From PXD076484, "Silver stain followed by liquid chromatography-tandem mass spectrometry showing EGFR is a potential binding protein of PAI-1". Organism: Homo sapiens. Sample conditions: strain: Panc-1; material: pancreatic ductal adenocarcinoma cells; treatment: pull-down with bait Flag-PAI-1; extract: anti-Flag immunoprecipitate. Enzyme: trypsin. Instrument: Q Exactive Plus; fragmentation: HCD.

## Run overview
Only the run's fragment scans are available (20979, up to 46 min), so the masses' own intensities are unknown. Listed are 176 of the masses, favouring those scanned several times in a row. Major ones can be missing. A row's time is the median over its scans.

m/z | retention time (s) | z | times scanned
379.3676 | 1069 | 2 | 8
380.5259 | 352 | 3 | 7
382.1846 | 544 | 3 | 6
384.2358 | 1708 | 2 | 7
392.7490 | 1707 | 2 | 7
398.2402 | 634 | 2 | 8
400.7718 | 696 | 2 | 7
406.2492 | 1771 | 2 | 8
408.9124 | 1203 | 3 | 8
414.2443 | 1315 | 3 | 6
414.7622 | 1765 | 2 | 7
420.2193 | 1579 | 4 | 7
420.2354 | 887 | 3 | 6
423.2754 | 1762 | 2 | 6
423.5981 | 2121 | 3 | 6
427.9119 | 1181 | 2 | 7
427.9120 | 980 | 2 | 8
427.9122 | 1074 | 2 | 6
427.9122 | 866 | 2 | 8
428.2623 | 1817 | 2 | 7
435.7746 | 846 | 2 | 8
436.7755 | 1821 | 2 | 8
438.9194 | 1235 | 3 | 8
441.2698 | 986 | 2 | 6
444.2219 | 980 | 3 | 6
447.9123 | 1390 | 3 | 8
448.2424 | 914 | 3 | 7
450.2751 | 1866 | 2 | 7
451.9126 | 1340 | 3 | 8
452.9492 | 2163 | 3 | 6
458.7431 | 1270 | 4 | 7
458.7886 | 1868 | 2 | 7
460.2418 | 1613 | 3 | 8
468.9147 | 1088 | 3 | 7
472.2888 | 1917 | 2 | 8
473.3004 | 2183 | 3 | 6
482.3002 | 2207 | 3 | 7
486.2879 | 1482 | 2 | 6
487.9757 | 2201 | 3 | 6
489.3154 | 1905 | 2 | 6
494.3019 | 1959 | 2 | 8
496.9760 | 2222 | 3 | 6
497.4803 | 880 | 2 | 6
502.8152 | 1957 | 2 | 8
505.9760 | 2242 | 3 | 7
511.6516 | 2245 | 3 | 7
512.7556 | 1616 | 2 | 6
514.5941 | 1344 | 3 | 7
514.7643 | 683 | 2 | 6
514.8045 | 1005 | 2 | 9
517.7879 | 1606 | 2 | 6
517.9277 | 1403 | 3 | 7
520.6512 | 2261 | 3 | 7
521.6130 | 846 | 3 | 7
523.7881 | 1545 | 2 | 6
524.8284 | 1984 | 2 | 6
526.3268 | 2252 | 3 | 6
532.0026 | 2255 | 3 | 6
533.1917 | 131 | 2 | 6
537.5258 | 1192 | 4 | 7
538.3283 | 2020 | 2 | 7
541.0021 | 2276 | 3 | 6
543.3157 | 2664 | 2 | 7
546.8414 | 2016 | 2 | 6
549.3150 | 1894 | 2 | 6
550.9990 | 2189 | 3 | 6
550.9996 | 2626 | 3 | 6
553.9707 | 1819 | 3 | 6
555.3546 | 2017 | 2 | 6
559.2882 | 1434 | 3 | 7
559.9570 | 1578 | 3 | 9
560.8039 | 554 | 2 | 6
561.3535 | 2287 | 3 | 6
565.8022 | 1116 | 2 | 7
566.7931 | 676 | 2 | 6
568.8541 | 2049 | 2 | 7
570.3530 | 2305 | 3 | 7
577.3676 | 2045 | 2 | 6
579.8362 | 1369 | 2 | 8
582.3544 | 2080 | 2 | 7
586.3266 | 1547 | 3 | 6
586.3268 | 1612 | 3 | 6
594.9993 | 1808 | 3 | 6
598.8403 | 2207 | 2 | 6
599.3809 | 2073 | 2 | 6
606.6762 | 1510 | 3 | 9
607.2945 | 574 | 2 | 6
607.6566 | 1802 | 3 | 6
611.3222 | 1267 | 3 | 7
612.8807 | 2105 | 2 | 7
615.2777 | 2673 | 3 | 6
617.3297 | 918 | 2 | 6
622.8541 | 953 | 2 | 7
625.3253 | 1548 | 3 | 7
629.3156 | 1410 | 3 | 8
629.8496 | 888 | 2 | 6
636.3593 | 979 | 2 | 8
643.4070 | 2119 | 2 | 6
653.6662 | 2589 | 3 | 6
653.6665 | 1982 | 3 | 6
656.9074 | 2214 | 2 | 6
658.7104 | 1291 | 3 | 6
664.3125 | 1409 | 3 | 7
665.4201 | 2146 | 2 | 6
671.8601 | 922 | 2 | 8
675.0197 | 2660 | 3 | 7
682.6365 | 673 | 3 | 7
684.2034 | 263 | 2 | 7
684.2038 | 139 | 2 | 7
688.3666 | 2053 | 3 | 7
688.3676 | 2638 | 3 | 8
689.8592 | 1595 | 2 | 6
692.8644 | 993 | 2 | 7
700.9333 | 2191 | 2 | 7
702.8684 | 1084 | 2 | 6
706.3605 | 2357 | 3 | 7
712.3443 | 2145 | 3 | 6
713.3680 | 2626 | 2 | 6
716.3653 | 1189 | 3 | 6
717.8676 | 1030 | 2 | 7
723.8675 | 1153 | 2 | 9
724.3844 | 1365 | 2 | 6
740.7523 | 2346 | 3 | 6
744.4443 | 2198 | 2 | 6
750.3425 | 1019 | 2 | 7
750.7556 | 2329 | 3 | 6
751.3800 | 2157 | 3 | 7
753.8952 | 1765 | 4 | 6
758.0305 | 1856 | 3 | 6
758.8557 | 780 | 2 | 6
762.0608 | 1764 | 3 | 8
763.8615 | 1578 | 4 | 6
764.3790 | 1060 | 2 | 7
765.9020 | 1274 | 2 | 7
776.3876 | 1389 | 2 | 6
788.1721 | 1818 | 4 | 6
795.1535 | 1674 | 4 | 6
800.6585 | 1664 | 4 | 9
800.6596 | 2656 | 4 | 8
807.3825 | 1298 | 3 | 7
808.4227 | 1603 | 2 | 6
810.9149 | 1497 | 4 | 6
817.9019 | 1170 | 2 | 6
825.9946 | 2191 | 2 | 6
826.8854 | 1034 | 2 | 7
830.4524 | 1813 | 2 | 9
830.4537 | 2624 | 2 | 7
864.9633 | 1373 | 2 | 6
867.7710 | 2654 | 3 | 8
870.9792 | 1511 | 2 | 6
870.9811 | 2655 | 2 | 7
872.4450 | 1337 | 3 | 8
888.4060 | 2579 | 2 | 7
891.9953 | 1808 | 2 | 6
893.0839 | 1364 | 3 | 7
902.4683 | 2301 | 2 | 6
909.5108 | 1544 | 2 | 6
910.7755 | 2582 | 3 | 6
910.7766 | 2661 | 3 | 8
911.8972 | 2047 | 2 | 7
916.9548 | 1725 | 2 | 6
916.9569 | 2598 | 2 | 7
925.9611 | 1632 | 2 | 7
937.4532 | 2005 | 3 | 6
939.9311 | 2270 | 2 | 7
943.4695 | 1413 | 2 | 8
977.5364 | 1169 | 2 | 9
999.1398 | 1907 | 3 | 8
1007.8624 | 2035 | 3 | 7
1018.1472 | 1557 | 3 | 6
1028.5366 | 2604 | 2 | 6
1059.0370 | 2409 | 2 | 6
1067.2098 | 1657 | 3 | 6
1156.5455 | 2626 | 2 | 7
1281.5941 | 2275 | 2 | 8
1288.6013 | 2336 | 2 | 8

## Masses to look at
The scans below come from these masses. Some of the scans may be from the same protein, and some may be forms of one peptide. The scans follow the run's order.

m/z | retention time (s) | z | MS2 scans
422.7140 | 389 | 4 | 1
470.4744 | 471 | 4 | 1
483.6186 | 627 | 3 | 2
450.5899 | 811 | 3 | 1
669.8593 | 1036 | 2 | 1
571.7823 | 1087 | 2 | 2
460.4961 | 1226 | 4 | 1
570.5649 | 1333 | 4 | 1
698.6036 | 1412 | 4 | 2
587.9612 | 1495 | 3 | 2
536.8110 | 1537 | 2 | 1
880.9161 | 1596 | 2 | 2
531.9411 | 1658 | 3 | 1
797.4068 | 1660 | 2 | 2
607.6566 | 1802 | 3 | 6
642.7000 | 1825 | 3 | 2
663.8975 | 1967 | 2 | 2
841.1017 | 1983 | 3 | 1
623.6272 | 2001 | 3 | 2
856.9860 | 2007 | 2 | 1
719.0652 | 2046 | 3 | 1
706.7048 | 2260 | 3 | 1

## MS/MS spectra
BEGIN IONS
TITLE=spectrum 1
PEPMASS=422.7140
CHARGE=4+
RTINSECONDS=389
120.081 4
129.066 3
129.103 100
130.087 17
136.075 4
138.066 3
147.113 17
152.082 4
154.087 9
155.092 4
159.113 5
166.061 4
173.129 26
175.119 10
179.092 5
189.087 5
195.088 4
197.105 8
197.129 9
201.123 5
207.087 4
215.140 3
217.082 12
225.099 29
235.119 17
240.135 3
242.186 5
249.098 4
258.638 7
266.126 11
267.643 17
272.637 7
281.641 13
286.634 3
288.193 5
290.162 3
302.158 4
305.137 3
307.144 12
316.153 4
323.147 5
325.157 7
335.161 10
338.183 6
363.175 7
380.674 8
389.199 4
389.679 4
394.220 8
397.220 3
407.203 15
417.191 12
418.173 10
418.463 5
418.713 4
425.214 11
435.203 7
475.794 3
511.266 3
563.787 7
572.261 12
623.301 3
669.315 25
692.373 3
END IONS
Hits:
* HSISHSELKPHQC(cam)K (99%)
Fragment matches: y1-H2O (129.103); y1-NH3 (130.087); y1 (147.113); int(SI-CO) (173.129); int(SE-CO) (189.087); a2 (197.105); int(SI) (201.123); b2-H2O (207.087); int(SE) (217.082); b2 (225.099); int(PH) (235.119); int(LK) (242.186); int(HQ) (266.126); b5-H2O²⁺ (272.637); b5²⁺ (281.641); y4²⁺ (286.634); y2 (307.144); b6-H2O²⁺ (316.153); b6²⁺ (325.157); y5²⁺ (335.161); b3 (338.183); int(PHQ) (363.175); b7-H2O²⁺ (380.674); b7²⁺ (389.679); a4 (397.220); b4-H2O (407.203); y3-H2O (417.191); y3-NH3 (418.173); b4 (425.214); y3 (435.203); y8-H2O²⁺ (511.266); y9²⁺ (563.787); y4 (572.261); y5 (669.315)

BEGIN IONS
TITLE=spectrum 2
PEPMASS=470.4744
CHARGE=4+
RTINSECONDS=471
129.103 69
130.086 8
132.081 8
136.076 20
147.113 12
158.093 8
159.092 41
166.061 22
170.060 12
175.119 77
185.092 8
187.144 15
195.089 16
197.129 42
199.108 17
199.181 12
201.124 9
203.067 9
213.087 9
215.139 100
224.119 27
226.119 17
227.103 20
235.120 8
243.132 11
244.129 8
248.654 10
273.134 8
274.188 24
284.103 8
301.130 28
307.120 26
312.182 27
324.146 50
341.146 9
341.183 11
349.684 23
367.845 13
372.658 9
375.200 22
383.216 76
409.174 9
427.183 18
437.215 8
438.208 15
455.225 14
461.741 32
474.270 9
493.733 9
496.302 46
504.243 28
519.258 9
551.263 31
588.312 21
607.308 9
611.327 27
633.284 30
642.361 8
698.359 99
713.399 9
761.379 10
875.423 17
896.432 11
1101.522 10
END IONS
Hits:
* WHPDKNPENKEEAER (99%)
Fragment matches: y1-NH3 (158.093); immonium W (159.092); y1 (175.119); b2 (324.146); int(NPE) (341.146); int(PDK) (341.183); y9³⁺ (367.845); y3 (375.200); b7²⁺ (438.208); int(PDKN) (455.225); b8-H2O²⁺ (493.733); y4 (504.243); y9²⁺ (551.263); y5 (633.284); y6 (761.379); b7 (875.423); y9 (1101.522)

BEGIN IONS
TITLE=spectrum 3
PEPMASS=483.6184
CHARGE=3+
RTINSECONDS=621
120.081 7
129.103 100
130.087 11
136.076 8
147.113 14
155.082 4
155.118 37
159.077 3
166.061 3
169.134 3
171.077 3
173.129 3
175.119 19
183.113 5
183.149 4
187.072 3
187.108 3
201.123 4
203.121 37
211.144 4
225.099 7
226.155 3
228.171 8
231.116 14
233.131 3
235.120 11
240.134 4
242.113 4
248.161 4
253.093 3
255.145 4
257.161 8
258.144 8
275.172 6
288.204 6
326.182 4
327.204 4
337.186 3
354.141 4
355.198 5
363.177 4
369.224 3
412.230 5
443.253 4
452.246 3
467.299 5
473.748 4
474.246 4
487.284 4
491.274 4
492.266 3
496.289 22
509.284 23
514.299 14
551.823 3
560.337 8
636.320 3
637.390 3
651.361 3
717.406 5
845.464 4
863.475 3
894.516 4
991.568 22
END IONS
Hits:
* VMVKPGSIKPHQK (99%)
Fragment matches: y1-H2O (129.103); y1-NH3 (130.087); y1 (147.113); a2 (203.121); b2 (231.116); int(PGS) (242.113); y4²⁺ (255.145); y2-H2O (257.161); y2-NH3 (258.144); y2 (275.172); int(PGSI) (355.198); int(PHQ) (363.177); y3 (412.230); y9-H2O²⁺ (487.284); y4-H2O (491.274); y9²⁺ (496.289); y4 (509.284); y10-NH3²⁺ (551.823); y10²⁺ (560.337); y8 (894.516); y9 (991.568)

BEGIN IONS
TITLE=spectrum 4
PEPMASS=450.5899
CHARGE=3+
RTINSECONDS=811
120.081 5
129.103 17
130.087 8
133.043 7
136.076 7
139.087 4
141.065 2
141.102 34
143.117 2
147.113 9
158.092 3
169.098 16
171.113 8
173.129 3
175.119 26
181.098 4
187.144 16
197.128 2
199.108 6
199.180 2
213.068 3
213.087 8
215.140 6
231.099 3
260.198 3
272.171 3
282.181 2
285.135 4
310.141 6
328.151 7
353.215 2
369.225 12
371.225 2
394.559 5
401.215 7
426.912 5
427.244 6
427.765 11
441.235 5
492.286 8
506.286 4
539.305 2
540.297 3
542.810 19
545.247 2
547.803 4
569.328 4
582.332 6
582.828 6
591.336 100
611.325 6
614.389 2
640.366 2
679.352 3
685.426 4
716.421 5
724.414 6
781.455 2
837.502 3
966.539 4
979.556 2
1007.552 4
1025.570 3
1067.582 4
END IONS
Hits:
* KHRSRPTSQPR (55%)
* KAKSPTPSPSPPR (10%)
More than one sequence is compatible with the scan.
Fragment matches, assuming the first: y1-NH3 (158.092); y1 (175.119); y2 (272.171); y9²⁺ (542.810); y10²⁺ (611.325); y9-NH3 (1067.582)

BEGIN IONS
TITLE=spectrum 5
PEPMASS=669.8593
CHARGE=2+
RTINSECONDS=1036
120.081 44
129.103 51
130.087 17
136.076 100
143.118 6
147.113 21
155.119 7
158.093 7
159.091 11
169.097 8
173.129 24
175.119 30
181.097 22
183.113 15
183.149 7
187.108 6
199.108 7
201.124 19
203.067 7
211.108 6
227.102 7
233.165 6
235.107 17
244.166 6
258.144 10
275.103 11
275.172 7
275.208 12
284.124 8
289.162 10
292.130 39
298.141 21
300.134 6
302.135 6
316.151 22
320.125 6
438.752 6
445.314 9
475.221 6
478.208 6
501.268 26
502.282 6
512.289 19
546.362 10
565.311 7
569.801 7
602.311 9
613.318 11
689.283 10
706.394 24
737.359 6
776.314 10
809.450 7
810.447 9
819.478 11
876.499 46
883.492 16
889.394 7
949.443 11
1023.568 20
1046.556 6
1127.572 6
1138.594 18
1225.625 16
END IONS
Hits:
* LSDFGLC(cam)TGLKK (99%)
Fragment matches: immonium F (120.081); y1-H2O (129.103); y1-NH3 (130.087); y1 (147.113); a2 (173.129); b2-H2O (183.113); b2 (201.124); int(SD) (203.067); y2 (275.208); b3-H2O (298.141); b3 (316.151); int(DFG) (320.125); y8²⁺ (438.752); y4 (445.314); y9²⁺ (512.289); y5 (546.362); y10²⁺ (569.801); y11²⁺ (613.318); y6 (706.394); y7 (819.478); y8 (876.499); y9 (1023.568); y10 (1138.594); y11 (1225.625)

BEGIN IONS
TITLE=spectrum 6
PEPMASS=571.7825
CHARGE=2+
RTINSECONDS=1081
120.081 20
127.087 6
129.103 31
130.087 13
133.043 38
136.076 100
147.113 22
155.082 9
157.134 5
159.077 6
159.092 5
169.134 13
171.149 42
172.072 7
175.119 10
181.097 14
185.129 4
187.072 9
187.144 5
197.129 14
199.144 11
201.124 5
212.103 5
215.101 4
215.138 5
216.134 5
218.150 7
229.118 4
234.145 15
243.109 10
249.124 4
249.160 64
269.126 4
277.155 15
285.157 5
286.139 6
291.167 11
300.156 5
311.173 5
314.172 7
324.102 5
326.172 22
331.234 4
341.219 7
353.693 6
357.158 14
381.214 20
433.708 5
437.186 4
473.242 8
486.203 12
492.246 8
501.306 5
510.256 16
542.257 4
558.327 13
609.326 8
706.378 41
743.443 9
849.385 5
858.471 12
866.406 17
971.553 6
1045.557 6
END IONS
Hits:
* LYC(cam)PVEFSK (99%)
Fragment matches: immonium F (120.081); y1-H2O (129.103); y1-NH3 (130.087); immonium C(cam) (133.043); immonium Y (136.076); y1 (147.113); int(PV-CO) (169.134); int(PV) (197.129); int(VE-CO) (201.124); y2-H2O (216.134); int(VE) (229.118); y2 (234.145); a2 (249.160); b2 (277.155); int(YC(cam)) (324.102); int(PVE) (326.172); y6²⁺ (353.693); int(C(cam)PV) (357.158); y3 (381.214); y7²⁺ (433.708); b3 (437.186); int(PVEF) (473.242); int(C(cam)PVE) (486.203); y4-H2O (492.246); y4 (510.256); y5 (609.326); y6 (706.378); y7-NH3 (849.385); y7 (866.406)

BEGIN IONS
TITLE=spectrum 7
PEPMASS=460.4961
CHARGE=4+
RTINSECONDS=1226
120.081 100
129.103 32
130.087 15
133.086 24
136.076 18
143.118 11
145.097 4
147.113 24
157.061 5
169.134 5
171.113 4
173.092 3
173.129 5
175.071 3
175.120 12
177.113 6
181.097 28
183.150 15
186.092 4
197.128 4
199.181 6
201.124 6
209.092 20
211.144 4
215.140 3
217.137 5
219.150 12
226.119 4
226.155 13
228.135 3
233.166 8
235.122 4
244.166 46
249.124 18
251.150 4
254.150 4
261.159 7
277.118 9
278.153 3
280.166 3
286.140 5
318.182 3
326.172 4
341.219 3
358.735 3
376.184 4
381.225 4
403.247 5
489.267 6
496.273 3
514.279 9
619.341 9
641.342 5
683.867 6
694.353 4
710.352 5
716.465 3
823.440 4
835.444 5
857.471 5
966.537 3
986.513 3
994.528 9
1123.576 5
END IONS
Hits:
* EPVFEFVRPPPYHPK (99%)
Fragment matches: immonium F (120.081); y1-H2O (129.103); y1-NH3 (130.087); immonium Y (136.076); y1 (147.113); int(PV-CO) (169.134); int(PV) (197.128); b2-H2O (209.092); y2-H2O (226.155); y2 (244.166); int(FE-CO) (249.124); int(FE) (277.118); b3 (326.172); y3 (381.225); int(FVR) (403.247); y8²⁺ (496.273); y10²⁺ (619.341); y5 (641.342); y11²⁺ (683.867); y7 (835.444); b8-H2O (986.513)

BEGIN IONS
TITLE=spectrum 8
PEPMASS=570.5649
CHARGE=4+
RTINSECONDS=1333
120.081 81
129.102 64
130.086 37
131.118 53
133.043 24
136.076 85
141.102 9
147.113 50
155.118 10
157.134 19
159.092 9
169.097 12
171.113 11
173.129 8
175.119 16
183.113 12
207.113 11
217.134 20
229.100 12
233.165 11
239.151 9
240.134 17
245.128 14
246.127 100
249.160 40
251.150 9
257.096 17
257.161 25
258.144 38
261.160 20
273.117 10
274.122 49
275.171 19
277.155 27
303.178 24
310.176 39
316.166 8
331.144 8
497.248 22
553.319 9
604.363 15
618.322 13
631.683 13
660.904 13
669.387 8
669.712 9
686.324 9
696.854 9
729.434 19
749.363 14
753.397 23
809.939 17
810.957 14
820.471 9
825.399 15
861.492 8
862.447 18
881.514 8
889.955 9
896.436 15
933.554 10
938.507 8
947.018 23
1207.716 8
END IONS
Hits:
* IC(cam)LGNTYHLGLRPGPELIQK (99%)
Fragment matches: y1-H2O (129.102); y1-NH3 (130.086); immonium C(cam) (133.043); immonium Y (136.076); y1 (147.113); a2 (246.127); y2-H2O (257.161); y2-NH3 (258.144); int(GNT) (273.117); b2 (274.122); y2 (275.171); int(C(cam)LG) (331.144); y11²⁺ (604.363); y17³⁺ (631.683); y12²⁺ (660.904); y13²⁺ (729.434); y15²⁺ (861.492); y8 (881.514); b16²⁺ (889.955); y17-NH3²⁺ (938.507); y17²⁺ (947.018); y11 (1207.716)

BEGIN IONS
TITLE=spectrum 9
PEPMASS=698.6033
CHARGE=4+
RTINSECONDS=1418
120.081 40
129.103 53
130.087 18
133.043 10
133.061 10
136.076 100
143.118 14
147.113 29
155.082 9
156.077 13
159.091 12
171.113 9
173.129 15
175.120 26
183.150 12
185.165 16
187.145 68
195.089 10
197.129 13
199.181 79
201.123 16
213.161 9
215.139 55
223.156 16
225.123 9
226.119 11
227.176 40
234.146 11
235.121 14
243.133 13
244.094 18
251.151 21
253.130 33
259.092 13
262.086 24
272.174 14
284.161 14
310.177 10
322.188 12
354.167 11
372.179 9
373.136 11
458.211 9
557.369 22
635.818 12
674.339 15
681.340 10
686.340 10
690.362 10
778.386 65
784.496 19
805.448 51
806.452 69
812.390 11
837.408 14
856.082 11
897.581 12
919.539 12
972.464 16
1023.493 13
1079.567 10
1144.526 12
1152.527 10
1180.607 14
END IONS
Hits:
* LILSLDKDTYEETGLQGHPSQFSGR (90%)
Fragment matches: immonium F (120.081); immonium Y (136.076); y1 (175.120); a2 (199.181); b2 (227.176); y12²⁺ (635.818); y6 (681.340); y13²⁺ (686.340); y7 (778.386); y9 (972.464)

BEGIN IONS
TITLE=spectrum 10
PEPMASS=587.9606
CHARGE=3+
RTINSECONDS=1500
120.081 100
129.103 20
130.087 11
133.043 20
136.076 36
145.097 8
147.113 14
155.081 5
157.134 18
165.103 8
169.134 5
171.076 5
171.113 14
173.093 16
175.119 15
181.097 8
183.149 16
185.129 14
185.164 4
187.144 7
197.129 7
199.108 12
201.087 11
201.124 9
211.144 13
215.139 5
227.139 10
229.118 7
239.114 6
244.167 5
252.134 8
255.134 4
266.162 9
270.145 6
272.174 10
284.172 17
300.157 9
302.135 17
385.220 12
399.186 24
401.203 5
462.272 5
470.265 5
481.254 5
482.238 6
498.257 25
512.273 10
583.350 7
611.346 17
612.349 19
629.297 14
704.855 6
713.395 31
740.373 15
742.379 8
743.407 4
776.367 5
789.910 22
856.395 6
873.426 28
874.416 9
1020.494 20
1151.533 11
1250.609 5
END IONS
Hits:
* LPTAEVMFC(cam)TLNTHK (99%)
Fragment matches: immonium F (120.081); y1-H2O (129.103); y1-NH3 (130.087); immonium C(cam) (133.043); int(TA-CO) (145.097); y1 (147.113); int(TA-H2O) (155.081); int(PT-CO) (171.113); int(TA) (173.093); int(PT-H2O) (181.097); a2 (183.149); int(TL-CO) (187.144); int(TL-H2O) (197.129); int(PT) (199.108); int(AE) (201.087); int(EV-CO) (201.124); b2 (211.144); int(TL) (215.139); int(EV) (229.118); int(TH) (239.114); int(PTA-H2O) (252.134); y2-H2O (266.162); int(PTA) (270.145); y2 (284.172); int(AEV) (300.157); int(TAE) (302.135); y3 (385.220); int(PTAE) (399.186); int(TAEV) (401.203); y4-H2O (481.254); y4-NH3 (482.238); int(PTAEV) (498.257); b5 (512.273); b6 (611.346); y5 (612.349); int(PTAEVM) (629.297); y6 (713.395); b7 (742.379); y13²⁺ (776.367); y7-NH3 (856.395); y7 (873.426); y8 (1020.494); y9 (1151.533); y10 (1250.609)

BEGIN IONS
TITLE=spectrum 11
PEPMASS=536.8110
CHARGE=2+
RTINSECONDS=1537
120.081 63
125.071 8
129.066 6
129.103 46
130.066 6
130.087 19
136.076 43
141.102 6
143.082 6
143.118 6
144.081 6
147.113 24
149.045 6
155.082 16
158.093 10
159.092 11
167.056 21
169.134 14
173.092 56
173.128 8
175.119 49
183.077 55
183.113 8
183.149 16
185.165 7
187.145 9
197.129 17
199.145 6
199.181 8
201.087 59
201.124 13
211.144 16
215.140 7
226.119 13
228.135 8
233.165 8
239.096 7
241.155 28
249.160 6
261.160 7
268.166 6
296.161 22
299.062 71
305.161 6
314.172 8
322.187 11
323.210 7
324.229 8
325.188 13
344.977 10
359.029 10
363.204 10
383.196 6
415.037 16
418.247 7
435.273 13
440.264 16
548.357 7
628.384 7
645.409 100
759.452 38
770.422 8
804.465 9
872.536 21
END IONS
Hits:
* (+26)-SSLNPILFR (85%)
Fragment matches: immonium F (120.081); y1-NH3 (158.093); a2 (173.092); int(SL-CO) (173.128); y1 (175.119); b2-H2O (183.077); int(SL-H2O) (183.113); int(PI-CO) (183.149); b2 (201.087); int(SL) (201.124); int(PI) (211.144); int(LN) (228.135); int(LF-CO) (233.165); int(LF) (261.160); b3-H2O (296.161); y2-NH3 (305.161); b3 (314.172); y2 (322.187); y5²⁺ (323.210); int(PIL) (324.229); int(LNP) (325.188); y3-NH3 (418.247); y3 (435.273); y4 (548.357); y5-NH3 (628.384); y5 (645.409); y6 (759.452); y7 (872.536)

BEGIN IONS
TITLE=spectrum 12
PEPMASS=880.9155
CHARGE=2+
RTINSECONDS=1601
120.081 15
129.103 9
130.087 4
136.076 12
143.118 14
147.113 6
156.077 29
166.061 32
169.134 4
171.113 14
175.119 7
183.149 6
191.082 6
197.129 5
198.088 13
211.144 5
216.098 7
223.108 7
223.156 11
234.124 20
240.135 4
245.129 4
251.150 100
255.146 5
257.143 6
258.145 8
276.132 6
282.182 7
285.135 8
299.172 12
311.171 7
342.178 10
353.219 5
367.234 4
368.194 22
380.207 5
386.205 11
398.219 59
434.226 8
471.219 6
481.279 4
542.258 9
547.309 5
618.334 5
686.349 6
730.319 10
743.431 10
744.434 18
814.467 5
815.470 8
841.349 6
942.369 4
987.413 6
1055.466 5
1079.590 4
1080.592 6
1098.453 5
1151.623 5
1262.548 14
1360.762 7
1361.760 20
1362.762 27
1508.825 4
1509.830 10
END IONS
Hits:
* GLQSIFQEQGMAESVH (99%)
Fragment matches: immonium F (120.081); a2 (143.118); y1 (156.077); b2 (171.113); y2 (255.146); b3 (299.172); y3 (342.178); b4-H2O (368.194); b4 (386.205); y4 (471.219); b5-H2O (481.279); y5 (542.258); y7 (730.319); y8-NH3 (841.349); y9 (987.413); y10-NH3 (1098.453); y11 (1262.548)

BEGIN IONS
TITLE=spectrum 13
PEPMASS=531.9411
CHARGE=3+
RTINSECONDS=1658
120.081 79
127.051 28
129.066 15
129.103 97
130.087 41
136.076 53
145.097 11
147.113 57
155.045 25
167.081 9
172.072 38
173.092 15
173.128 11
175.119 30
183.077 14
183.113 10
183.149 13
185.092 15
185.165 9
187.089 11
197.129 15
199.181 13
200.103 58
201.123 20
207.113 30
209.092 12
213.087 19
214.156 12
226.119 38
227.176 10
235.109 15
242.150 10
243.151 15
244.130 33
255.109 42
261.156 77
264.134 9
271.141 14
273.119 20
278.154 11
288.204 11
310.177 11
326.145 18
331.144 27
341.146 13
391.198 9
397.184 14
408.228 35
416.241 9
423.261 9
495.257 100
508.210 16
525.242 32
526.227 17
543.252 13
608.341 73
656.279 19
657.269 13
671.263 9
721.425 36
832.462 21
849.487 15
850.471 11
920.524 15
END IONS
Hits:
* GNTAAQMAQILSFNK (99%)
Fragment matches: immonium F (120.081); y1-H2O (129.103); y1-NH3 (130.087); int(TA-CO) (145.097); y1 (147.113); b2-NH3 (155.045); b2 (172.072); int(TA) (173.092); int(LS-CO) (173.128); int(LS-H2O) (183.113); int(IL-CO) (199.181); int(AQ) (200.103); int(LS) (201.123); int(SF-CO) (207.113); int(QI-CO) (214.156); int(IL) (227.176); int(SF) (235.109); int(QI) (242.150); y2-NH3 (244.130); b3-H2O (255.109); y2 (261.156); int(AAQ) (271.141); b3 (273.119); b4-H2O (326.145); int(AQM) (331.144); y3-NH3 (391.198); b5-H2O (397.184); y3 (408.228); y7-H2O²⁺ (416.241); y4 (495.257); b6-H2O (525.242); b6-NH3 (526.227); b6 (543.252); y5 (608.341); b7-H2O (656.279); b7-NH3 (657.269); y6 (721.425); y7-NH3 (832.462); y7 (849.487); y8 (920.524)

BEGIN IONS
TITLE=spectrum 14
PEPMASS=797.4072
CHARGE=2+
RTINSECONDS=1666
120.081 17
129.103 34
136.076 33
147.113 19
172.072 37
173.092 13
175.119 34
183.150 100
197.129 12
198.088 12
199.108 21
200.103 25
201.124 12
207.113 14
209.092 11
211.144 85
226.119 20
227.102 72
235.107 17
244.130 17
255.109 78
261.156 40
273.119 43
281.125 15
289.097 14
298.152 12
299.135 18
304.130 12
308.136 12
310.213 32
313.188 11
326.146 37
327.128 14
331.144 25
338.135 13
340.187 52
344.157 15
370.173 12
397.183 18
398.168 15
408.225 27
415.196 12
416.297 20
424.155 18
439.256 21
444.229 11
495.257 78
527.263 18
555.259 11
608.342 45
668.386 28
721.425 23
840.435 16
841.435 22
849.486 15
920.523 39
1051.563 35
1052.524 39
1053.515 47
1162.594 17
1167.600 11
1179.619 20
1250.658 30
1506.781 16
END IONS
The same neutral mass as scan 13, in a different charge state and at about the same time. The peaks in common include that scan's y1, y2, y3, y4, y5, y6, y7 and y8.
Hits:
* GNTAAQMAQILSFNK (99%)
Fragment matches: immonium F (120.081); y1-H2O (129.103); y1 (147.113); b2 (172.072); int(TA) (173.092); int(AQ) (200.103); int(LS) (201.124); int(SF-CO) (207.113); int(SF) (235.107); y2-NH3 (244.130); b3-H2O (255.109); y2 (261.156); b3 (273.119); int(AQI) (313.188); b4-H2O (326.146); b4-NH3 (327.128); int(AQM) (331.144); b4 (344.157); b5-H2O (397.183); b5-NH3 (398.168); y3 (408.225); b5 (415.196); int(MAQI) (444.229); y4 (495.257); y5 (608.342); y6 (721.425); y7 (849.486); y8 (920.523); y9 (1051.563); y10-NH3 (1162.594); y10 (1179.619); y11 (1250.658)

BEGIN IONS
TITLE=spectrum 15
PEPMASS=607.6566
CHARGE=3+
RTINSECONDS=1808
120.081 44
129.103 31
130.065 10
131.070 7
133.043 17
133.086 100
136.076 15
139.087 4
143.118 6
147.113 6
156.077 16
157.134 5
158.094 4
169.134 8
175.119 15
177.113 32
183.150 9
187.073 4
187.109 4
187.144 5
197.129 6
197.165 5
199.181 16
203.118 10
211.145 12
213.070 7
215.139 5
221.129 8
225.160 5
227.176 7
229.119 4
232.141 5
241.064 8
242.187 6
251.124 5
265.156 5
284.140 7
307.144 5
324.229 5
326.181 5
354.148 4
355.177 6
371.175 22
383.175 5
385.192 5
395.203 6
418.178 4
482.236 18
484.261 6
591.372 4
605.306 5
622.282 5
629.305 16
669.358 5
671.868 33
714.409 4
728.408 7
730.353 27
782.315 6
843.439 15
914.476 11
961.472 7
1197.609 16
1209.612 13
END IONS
Hits: unassigned

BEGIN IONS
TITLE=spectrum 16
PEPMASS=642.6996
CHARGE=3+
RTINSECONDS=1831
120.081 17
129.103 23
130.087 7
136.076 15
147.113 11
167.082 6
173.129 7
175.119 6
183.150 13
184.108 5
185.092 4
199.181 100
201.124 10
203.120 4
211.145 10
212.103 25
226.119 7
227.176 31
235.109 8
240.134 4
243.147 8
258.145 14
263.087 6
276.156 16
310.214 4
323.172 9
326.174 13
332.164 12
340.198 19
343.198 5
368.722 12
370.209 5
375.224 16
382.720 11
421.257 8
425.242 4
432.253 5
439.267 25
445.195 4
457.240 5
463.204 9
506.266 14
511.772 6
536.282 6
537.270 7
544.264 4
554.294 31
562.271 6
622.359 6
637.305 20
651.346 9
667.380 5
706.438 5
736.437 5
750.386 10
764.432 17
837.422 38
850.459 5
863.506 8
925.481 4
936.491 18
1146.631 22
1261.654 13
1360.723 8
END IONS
Hits:
* ILPNKVDPLVSLMMVEK (99%)
Fragment matches: y1-H2O (129.103); y1-NH3 (130.087); y1 (147.113); int(SL-CO) (173.129); int(LP-CO) (183.150); int(PN-CO) (184.108); a2 (199.181); int(SL) (201.124); int(LP) (211.145); int(PN) (212.103); b2 (227.176); int(NK) (243.147); y2-H2O (258.145); int(MM) (263.087); y2 (276.156); int(PLV) (310.214); int(DPL) (326.174); int(SLM) (332.164); int(PNK) (340.198); int(KVD) (343.198); y3 (375.224); int(VDPL) (425.242); int(PNKV) (439.267); int(NKVD) (457.240); int(SLMM) (463.204); y4 (506.266); int(PNKVD) (554.294); y5 (637.305); int(PNKVDP) (651.346); y6 (750.386); y7 (837.422); y15²⁺ (850.459); y8 (936.491); y10 (1146.631); y11 (1261.654); y12 (1360.723)

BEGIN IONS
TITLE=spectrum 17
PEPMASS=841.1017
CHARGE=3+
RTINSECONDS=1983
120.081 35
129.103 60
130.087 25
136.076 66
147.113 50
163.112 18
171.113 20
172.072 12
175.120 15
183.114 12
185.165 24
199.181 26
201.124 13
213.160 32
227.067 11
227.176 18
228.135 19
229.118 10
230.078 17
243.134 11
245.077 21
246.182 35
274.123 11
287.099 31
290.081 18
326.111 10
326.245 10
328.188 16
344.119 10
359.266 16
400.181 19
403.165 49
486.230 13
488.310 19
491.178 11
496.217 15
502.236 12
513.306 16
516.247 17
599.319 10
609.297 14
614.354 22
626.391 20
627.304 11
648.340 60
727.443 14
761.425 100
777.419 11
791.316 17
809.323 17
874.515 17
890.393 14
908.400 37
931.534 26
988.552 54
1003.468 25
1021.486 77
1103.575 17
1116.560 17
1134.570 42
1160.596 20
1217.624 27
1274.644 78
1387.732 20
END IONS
Hits:
* EDYTGKDVLILGGGDGGILC(cam)EIVK (99%)
Fragment matches: y1-H2O (129.103); y1-NH3 (130.087); immonium Y (136.076); y1 (147.113); int(LG) (171.113); int(GGG) (172.072); int(VL-CO) (185.165); int(LI-CO) (199.181); int(VL) (213.160); b2-H2O (227.067); int(LI) (227.176); int(LGG) (228.135); int(GGD) (230.078); int(EI) (243.134); b2 (245.077); y2 (246.182); int(LC(cam)) (274.123); int(GGGD) (287.099); int(C(cam)E) (290.081); int(VLI) (326.245); int(DVL) (328.188); y3 (359.266); int(LC(cam)E) (403.165); y4 (488.310); b4-H2O (491.178); int(C(cam)EIV) (502.236); int(ILC(cam)E) (516.247); y5 (648.340); y6 (761.425); b7-H2O (791.316); y7 (874.515); b8-H2O (890.393); b8 (908.400); y8 (931.534); y9 (988.552); b9-H2O (1003.468); b9 (1021.486); y10 (1103.575); b10-H2O (1116.560); b10 (1134.570); y11 (1160.596); y12 (1217.624); y13 (1274.644); y14 (1387.732)

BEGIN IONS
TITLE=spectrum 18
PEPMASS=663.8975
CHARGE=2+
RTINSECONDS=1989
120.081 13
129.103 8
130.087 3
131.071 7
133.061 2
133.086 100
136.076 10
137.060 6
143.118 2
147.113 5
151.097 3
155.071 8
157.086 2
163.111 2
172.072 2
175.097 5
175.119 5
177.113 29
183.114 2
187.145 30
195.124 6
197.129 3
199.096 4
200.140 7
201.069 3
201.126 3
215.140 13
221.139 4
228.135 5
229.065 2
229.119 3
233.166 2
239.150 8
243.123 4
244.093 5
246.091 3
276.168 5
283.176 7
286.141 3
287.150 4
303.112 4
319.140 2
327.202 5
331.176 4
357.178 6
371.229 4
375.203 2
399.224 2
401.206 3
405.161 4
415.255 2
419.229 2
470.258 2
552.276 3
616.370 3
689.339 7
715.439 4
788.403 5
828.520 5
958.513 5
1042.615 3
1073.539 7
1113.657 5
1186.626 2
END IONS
Hits: no peptide assigned

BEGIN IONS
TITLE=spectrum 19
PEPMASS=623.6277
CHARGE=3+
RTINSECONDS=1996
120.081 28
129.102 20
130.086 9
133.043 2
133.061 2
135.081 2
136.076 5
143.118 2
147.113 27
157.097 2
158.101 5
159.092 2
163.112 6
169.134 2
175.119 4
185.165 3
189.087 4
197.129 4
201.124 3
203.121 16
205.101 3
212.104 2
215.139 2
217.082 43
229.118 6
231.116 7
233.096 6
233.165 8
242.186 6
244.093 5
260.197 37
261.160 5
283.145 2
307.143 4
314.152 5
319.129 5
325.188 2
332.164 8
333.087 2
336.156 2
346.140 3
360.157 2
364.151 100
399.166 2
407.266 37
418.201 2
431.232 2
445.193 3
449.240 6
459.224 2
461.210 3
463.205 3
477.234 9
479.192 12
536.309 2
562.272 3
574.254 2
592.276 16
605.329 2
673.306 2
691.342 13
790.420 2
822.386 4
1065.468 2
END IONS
Hits:
* MVTMVEIDQMVIDGC(cam)K (99%)
Fragment matches: y1-H2O (129.102); y1-NH3 (130.086); immonium C(cam) (133.043); y1 (147.113); a2 (203.121); b2 (231.116); y2 (307.143); b3-H2O (314.152); b3 (332.164); int(DGC(cam)) (333.087); int(MVE) (360.157); int(VTMV) (431.232); b4-H2O (445.193); int(MVID) (459.224); int(TMVE) (461.210); b4 (463.205); y4 (479.192); b5 (562.272); y5 (592.276); b6-H2O (673.306); y6 (691.342); y7 (822.386); y9 (1065.468)

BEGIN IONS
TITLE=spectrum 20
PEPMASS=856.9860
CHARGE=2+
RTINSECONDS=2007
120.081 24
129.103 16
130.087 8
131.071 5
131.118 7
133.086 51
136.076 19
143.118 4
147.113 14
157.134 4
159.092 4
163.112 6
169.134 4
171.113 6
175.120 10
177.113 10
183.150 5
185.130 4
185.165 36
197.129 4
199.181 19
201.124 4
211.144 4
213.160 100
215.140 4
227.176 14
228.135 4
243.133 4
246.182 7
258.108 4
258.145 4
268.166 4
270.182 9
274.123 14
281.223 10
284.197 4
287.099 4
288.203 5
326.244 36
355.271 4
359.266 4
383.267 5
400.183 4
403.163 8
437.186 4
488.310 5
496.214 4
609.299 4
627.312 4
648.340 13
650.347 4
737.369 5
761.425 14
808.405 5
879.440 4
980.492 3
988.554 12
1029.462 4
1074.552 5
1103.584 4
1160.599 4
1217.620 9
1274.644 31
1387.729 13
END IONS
Against scan 17, this peptide measures about 808.33 Da lighter. Recurring here: scan 17's y5, y6, y9, y10, y11, y12, y13 and y14. Shifted by that mass: scan 17's b9 to 213.160 (b2 here), b10 to 326.244 (b3 here).
Hits:
* VLILGGGDGGILC(cam)EIVK (99%)
Fragment matches: y1-H2O (129.103); y1-NH3 (130.087); int(LG-CO) (143.118); y1 (147.113); int(LG) (171.113); a2 (185.165); int(LI-CO) (199.181); b2 (213.160); int(EI-CO) (215.140); int(LI) (227.176); int(LGG) (228.135); int(EI) (243.133); y2 (246.182); int(LC(cam)) (274.123); int(ILG) (284.197); int(GGGD) (287.099); b3 (326.244); y3 (359.266); int(LC(cam)E) (403.163); y4 (488.310); y5 (648.340); y6 (761.425); y9 (988.554); y10 (1103.584); y11 (1160.599); y12 (1217.620); y13 (1274.644); y14 (1387.729)

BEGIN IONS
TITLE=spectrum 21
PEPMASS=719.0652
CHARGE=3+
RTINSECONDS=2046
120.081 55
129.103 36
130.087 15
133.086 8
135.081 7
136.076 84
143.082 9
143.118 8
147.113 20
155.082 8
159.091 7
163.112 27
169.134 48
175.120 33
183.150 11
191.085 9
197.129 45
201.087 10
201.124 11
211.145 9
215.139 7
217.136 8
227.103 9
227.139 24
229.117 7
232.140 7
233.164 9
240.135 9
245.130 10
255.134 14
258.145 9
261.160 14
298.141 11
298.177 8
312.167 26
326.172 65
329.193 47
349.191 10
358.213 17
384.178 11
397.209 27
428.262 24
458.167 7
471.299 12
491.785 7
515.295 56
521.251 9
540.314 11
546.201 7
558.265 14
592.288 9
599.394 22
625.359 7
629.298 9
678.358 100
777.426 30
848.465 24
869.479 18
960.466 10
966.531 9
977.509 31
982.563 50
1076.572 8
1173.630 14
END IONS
Hits:
* (+26)-DLEKPFLLPVEAVYSVPGR (85%)
Fragment matches: immonium F (120.081); immonium Y (136.076); int(PG) (155.082); int(PV-CO) (169.134); y1 (175.120); int(LP-CO) (183.150); int(PV) (197.129); int(EA) (201.087); int(VE-CO) (201.124); int(LP) (211.145); int(PF-CO) (217.136); a2 (227.139); int(VE) (229.117); y2 (232.140); int(FL-CO) (233.164); int(EK-H2O) (240.135); int(PF) (245.130); b2 (255.134); int(EK) (258.145); int(FL) (261.160); y3-NH3 (312.167); int(PVE) (326.172); y3 (329.193); int(PFL) (358.213); b3 (384.178); int(PVEA) (397.209); y4 (428.262); int(PFLL) (471.299); b8²⁺ (491.785); y5 (515.295); b9²⁺ (540.314); y6 (678.358); y7 (777.426); y8 (848.465); b7 (869.479); y9 (977.509); b8 (982.563); y10 (1076.572); y11 (1173.630)

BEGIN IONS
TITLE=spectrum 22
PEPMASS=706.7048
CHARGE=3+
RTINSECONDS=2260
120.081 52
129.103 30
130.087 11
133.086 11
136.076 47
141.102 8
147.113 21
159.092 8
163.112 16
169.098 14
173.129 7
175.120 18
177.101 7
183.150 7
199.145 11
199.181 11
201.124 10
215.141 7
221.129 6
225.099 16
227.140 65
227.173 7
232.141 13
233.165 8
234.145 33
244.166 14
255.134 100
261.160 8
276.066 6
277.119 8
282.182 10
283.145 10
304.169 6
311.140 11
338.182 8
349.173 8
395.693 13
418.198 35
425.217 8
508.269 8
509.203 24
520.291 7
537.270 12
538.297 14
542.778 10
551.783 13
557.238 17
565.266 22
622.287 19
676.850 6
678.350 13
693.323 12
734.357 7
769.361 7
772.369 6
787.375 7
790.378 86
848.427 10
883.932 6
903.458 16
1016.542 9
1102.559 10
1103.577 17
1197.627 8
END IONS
Hits:
* (+26)-LDYFLLSHSLLPALC(cam)DSK (90%)
Fragment matches: immonium F (120.081); y1-H2O (129.103); y1-NH3 (130.087); immonium Y (136.076); int(PA-CO) (141.102); y1 (147.113); int(PA) (169.098); int(LS-CO) (173.129); int(LS) (201.124); int(SH) (225.099); a2 (227.140); int(FL-CO) (233.165); y2 (234.145); b2 (255.134); int(FL) (261.160); int(C(cam)D) (276.066); int(LPA) (282.182); int(YF-CO) (283.145); int(YF) (311.140); int(LSH) (338.182); y3 (349.173); y7²⁺ (395.693); b3 (418.198); int(LSHS) (425.217); b8²⁺ (508.269); y4 (509.203); a4 (537.270); b9-H2O²⁺ (542.778); b9²⁺ (551.783); int(PALC(cam)D) (557.238); b4 (565.266); y5 (622.287); b5 (678.350); y6 (693.323); y7-H2O (772.369); y7 (790.378); y8 (903.458); y9 (1016.542); b9 (1102.559); y10 (1103.577); b10-H2O (1197.627)

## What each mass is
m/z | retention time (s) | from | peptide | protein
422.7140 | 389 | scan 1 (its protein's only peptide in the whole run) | HSISHSELKPHQC(cam)K | ZNF524 (rests on one peptide)
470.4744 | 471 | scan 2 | WHPDKNPENKEEAER | DNAJB6 (or a close relative)
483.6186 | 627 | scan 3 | VMVKPGSIKPHQK | TUFM
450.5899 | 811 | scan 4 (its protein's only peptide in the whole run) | KHRSRPTSQPR (uncertain) | SPIN3, if the peptide is right (rests on one peptide)
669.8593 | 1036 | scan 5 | LSDFGLC(cam)TGLKK | STK38 (or a close relative)
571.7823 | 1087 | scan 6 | LYC(cam)PVEFSK | SMS
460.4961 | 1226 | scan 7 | EPVFEFVRPPPYHPK | MRPL38
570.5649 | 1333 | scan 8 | IC(cam)LGNTYHLGLRPGPELIQK | QTRT1
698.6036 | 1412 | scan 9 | LILSLDKDTYEETGLQGHPSQFSGR | RPP40
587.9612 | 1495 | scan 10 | LPTAEVMFC(cam)TLNTHK | GIPC1
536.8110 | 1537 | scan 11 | (+26)-SSLNPILFR | DDOST
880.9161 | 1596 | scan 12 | GLQSIFQEQGMAESVH | SMS
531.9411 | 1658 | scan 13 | GNTAAQMAQILSFNK | SERPINB6
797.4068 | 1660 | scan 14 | GNTAAQMAQILSFNK | SERPINB6
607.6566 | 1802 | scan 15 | unknown | -
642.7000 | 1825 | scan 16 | ILPNKVDPLVSLMMVEK | PSMC5
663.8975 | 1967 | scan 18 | unknown | -
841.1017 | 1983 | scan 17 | EDYTGKDVLILGGGDGGILC(cam)EIVK | SMS
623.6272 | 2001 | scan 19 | MVTMVEIDQMVIDGC(cam)K | SMS
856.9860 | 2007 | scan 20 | VLILGGGDGGILC(cam)EIVK | SMS
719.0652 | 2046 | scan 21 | (+26)-DLEKPFLLPVEAVYSVPGR | TUFM
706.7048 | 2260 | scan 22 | (+26)-LDYFLLSHSLLPALC(cam)DSK | APEX1

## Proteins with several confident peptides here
- Scans 3 and 21: 2 peptides of Elongation factor Tu, mitochondrial (TUFM, P49411). These scans cover residues 256-274 and 342-354 of its 455 residues.
- Scans 6, 12, 17, 19 and 20: 5 peptides of Spermine synthase (SMS, P52788). These scans cover residues 25-40, 187-210, 215-230 and 335-343 of its 366 residues.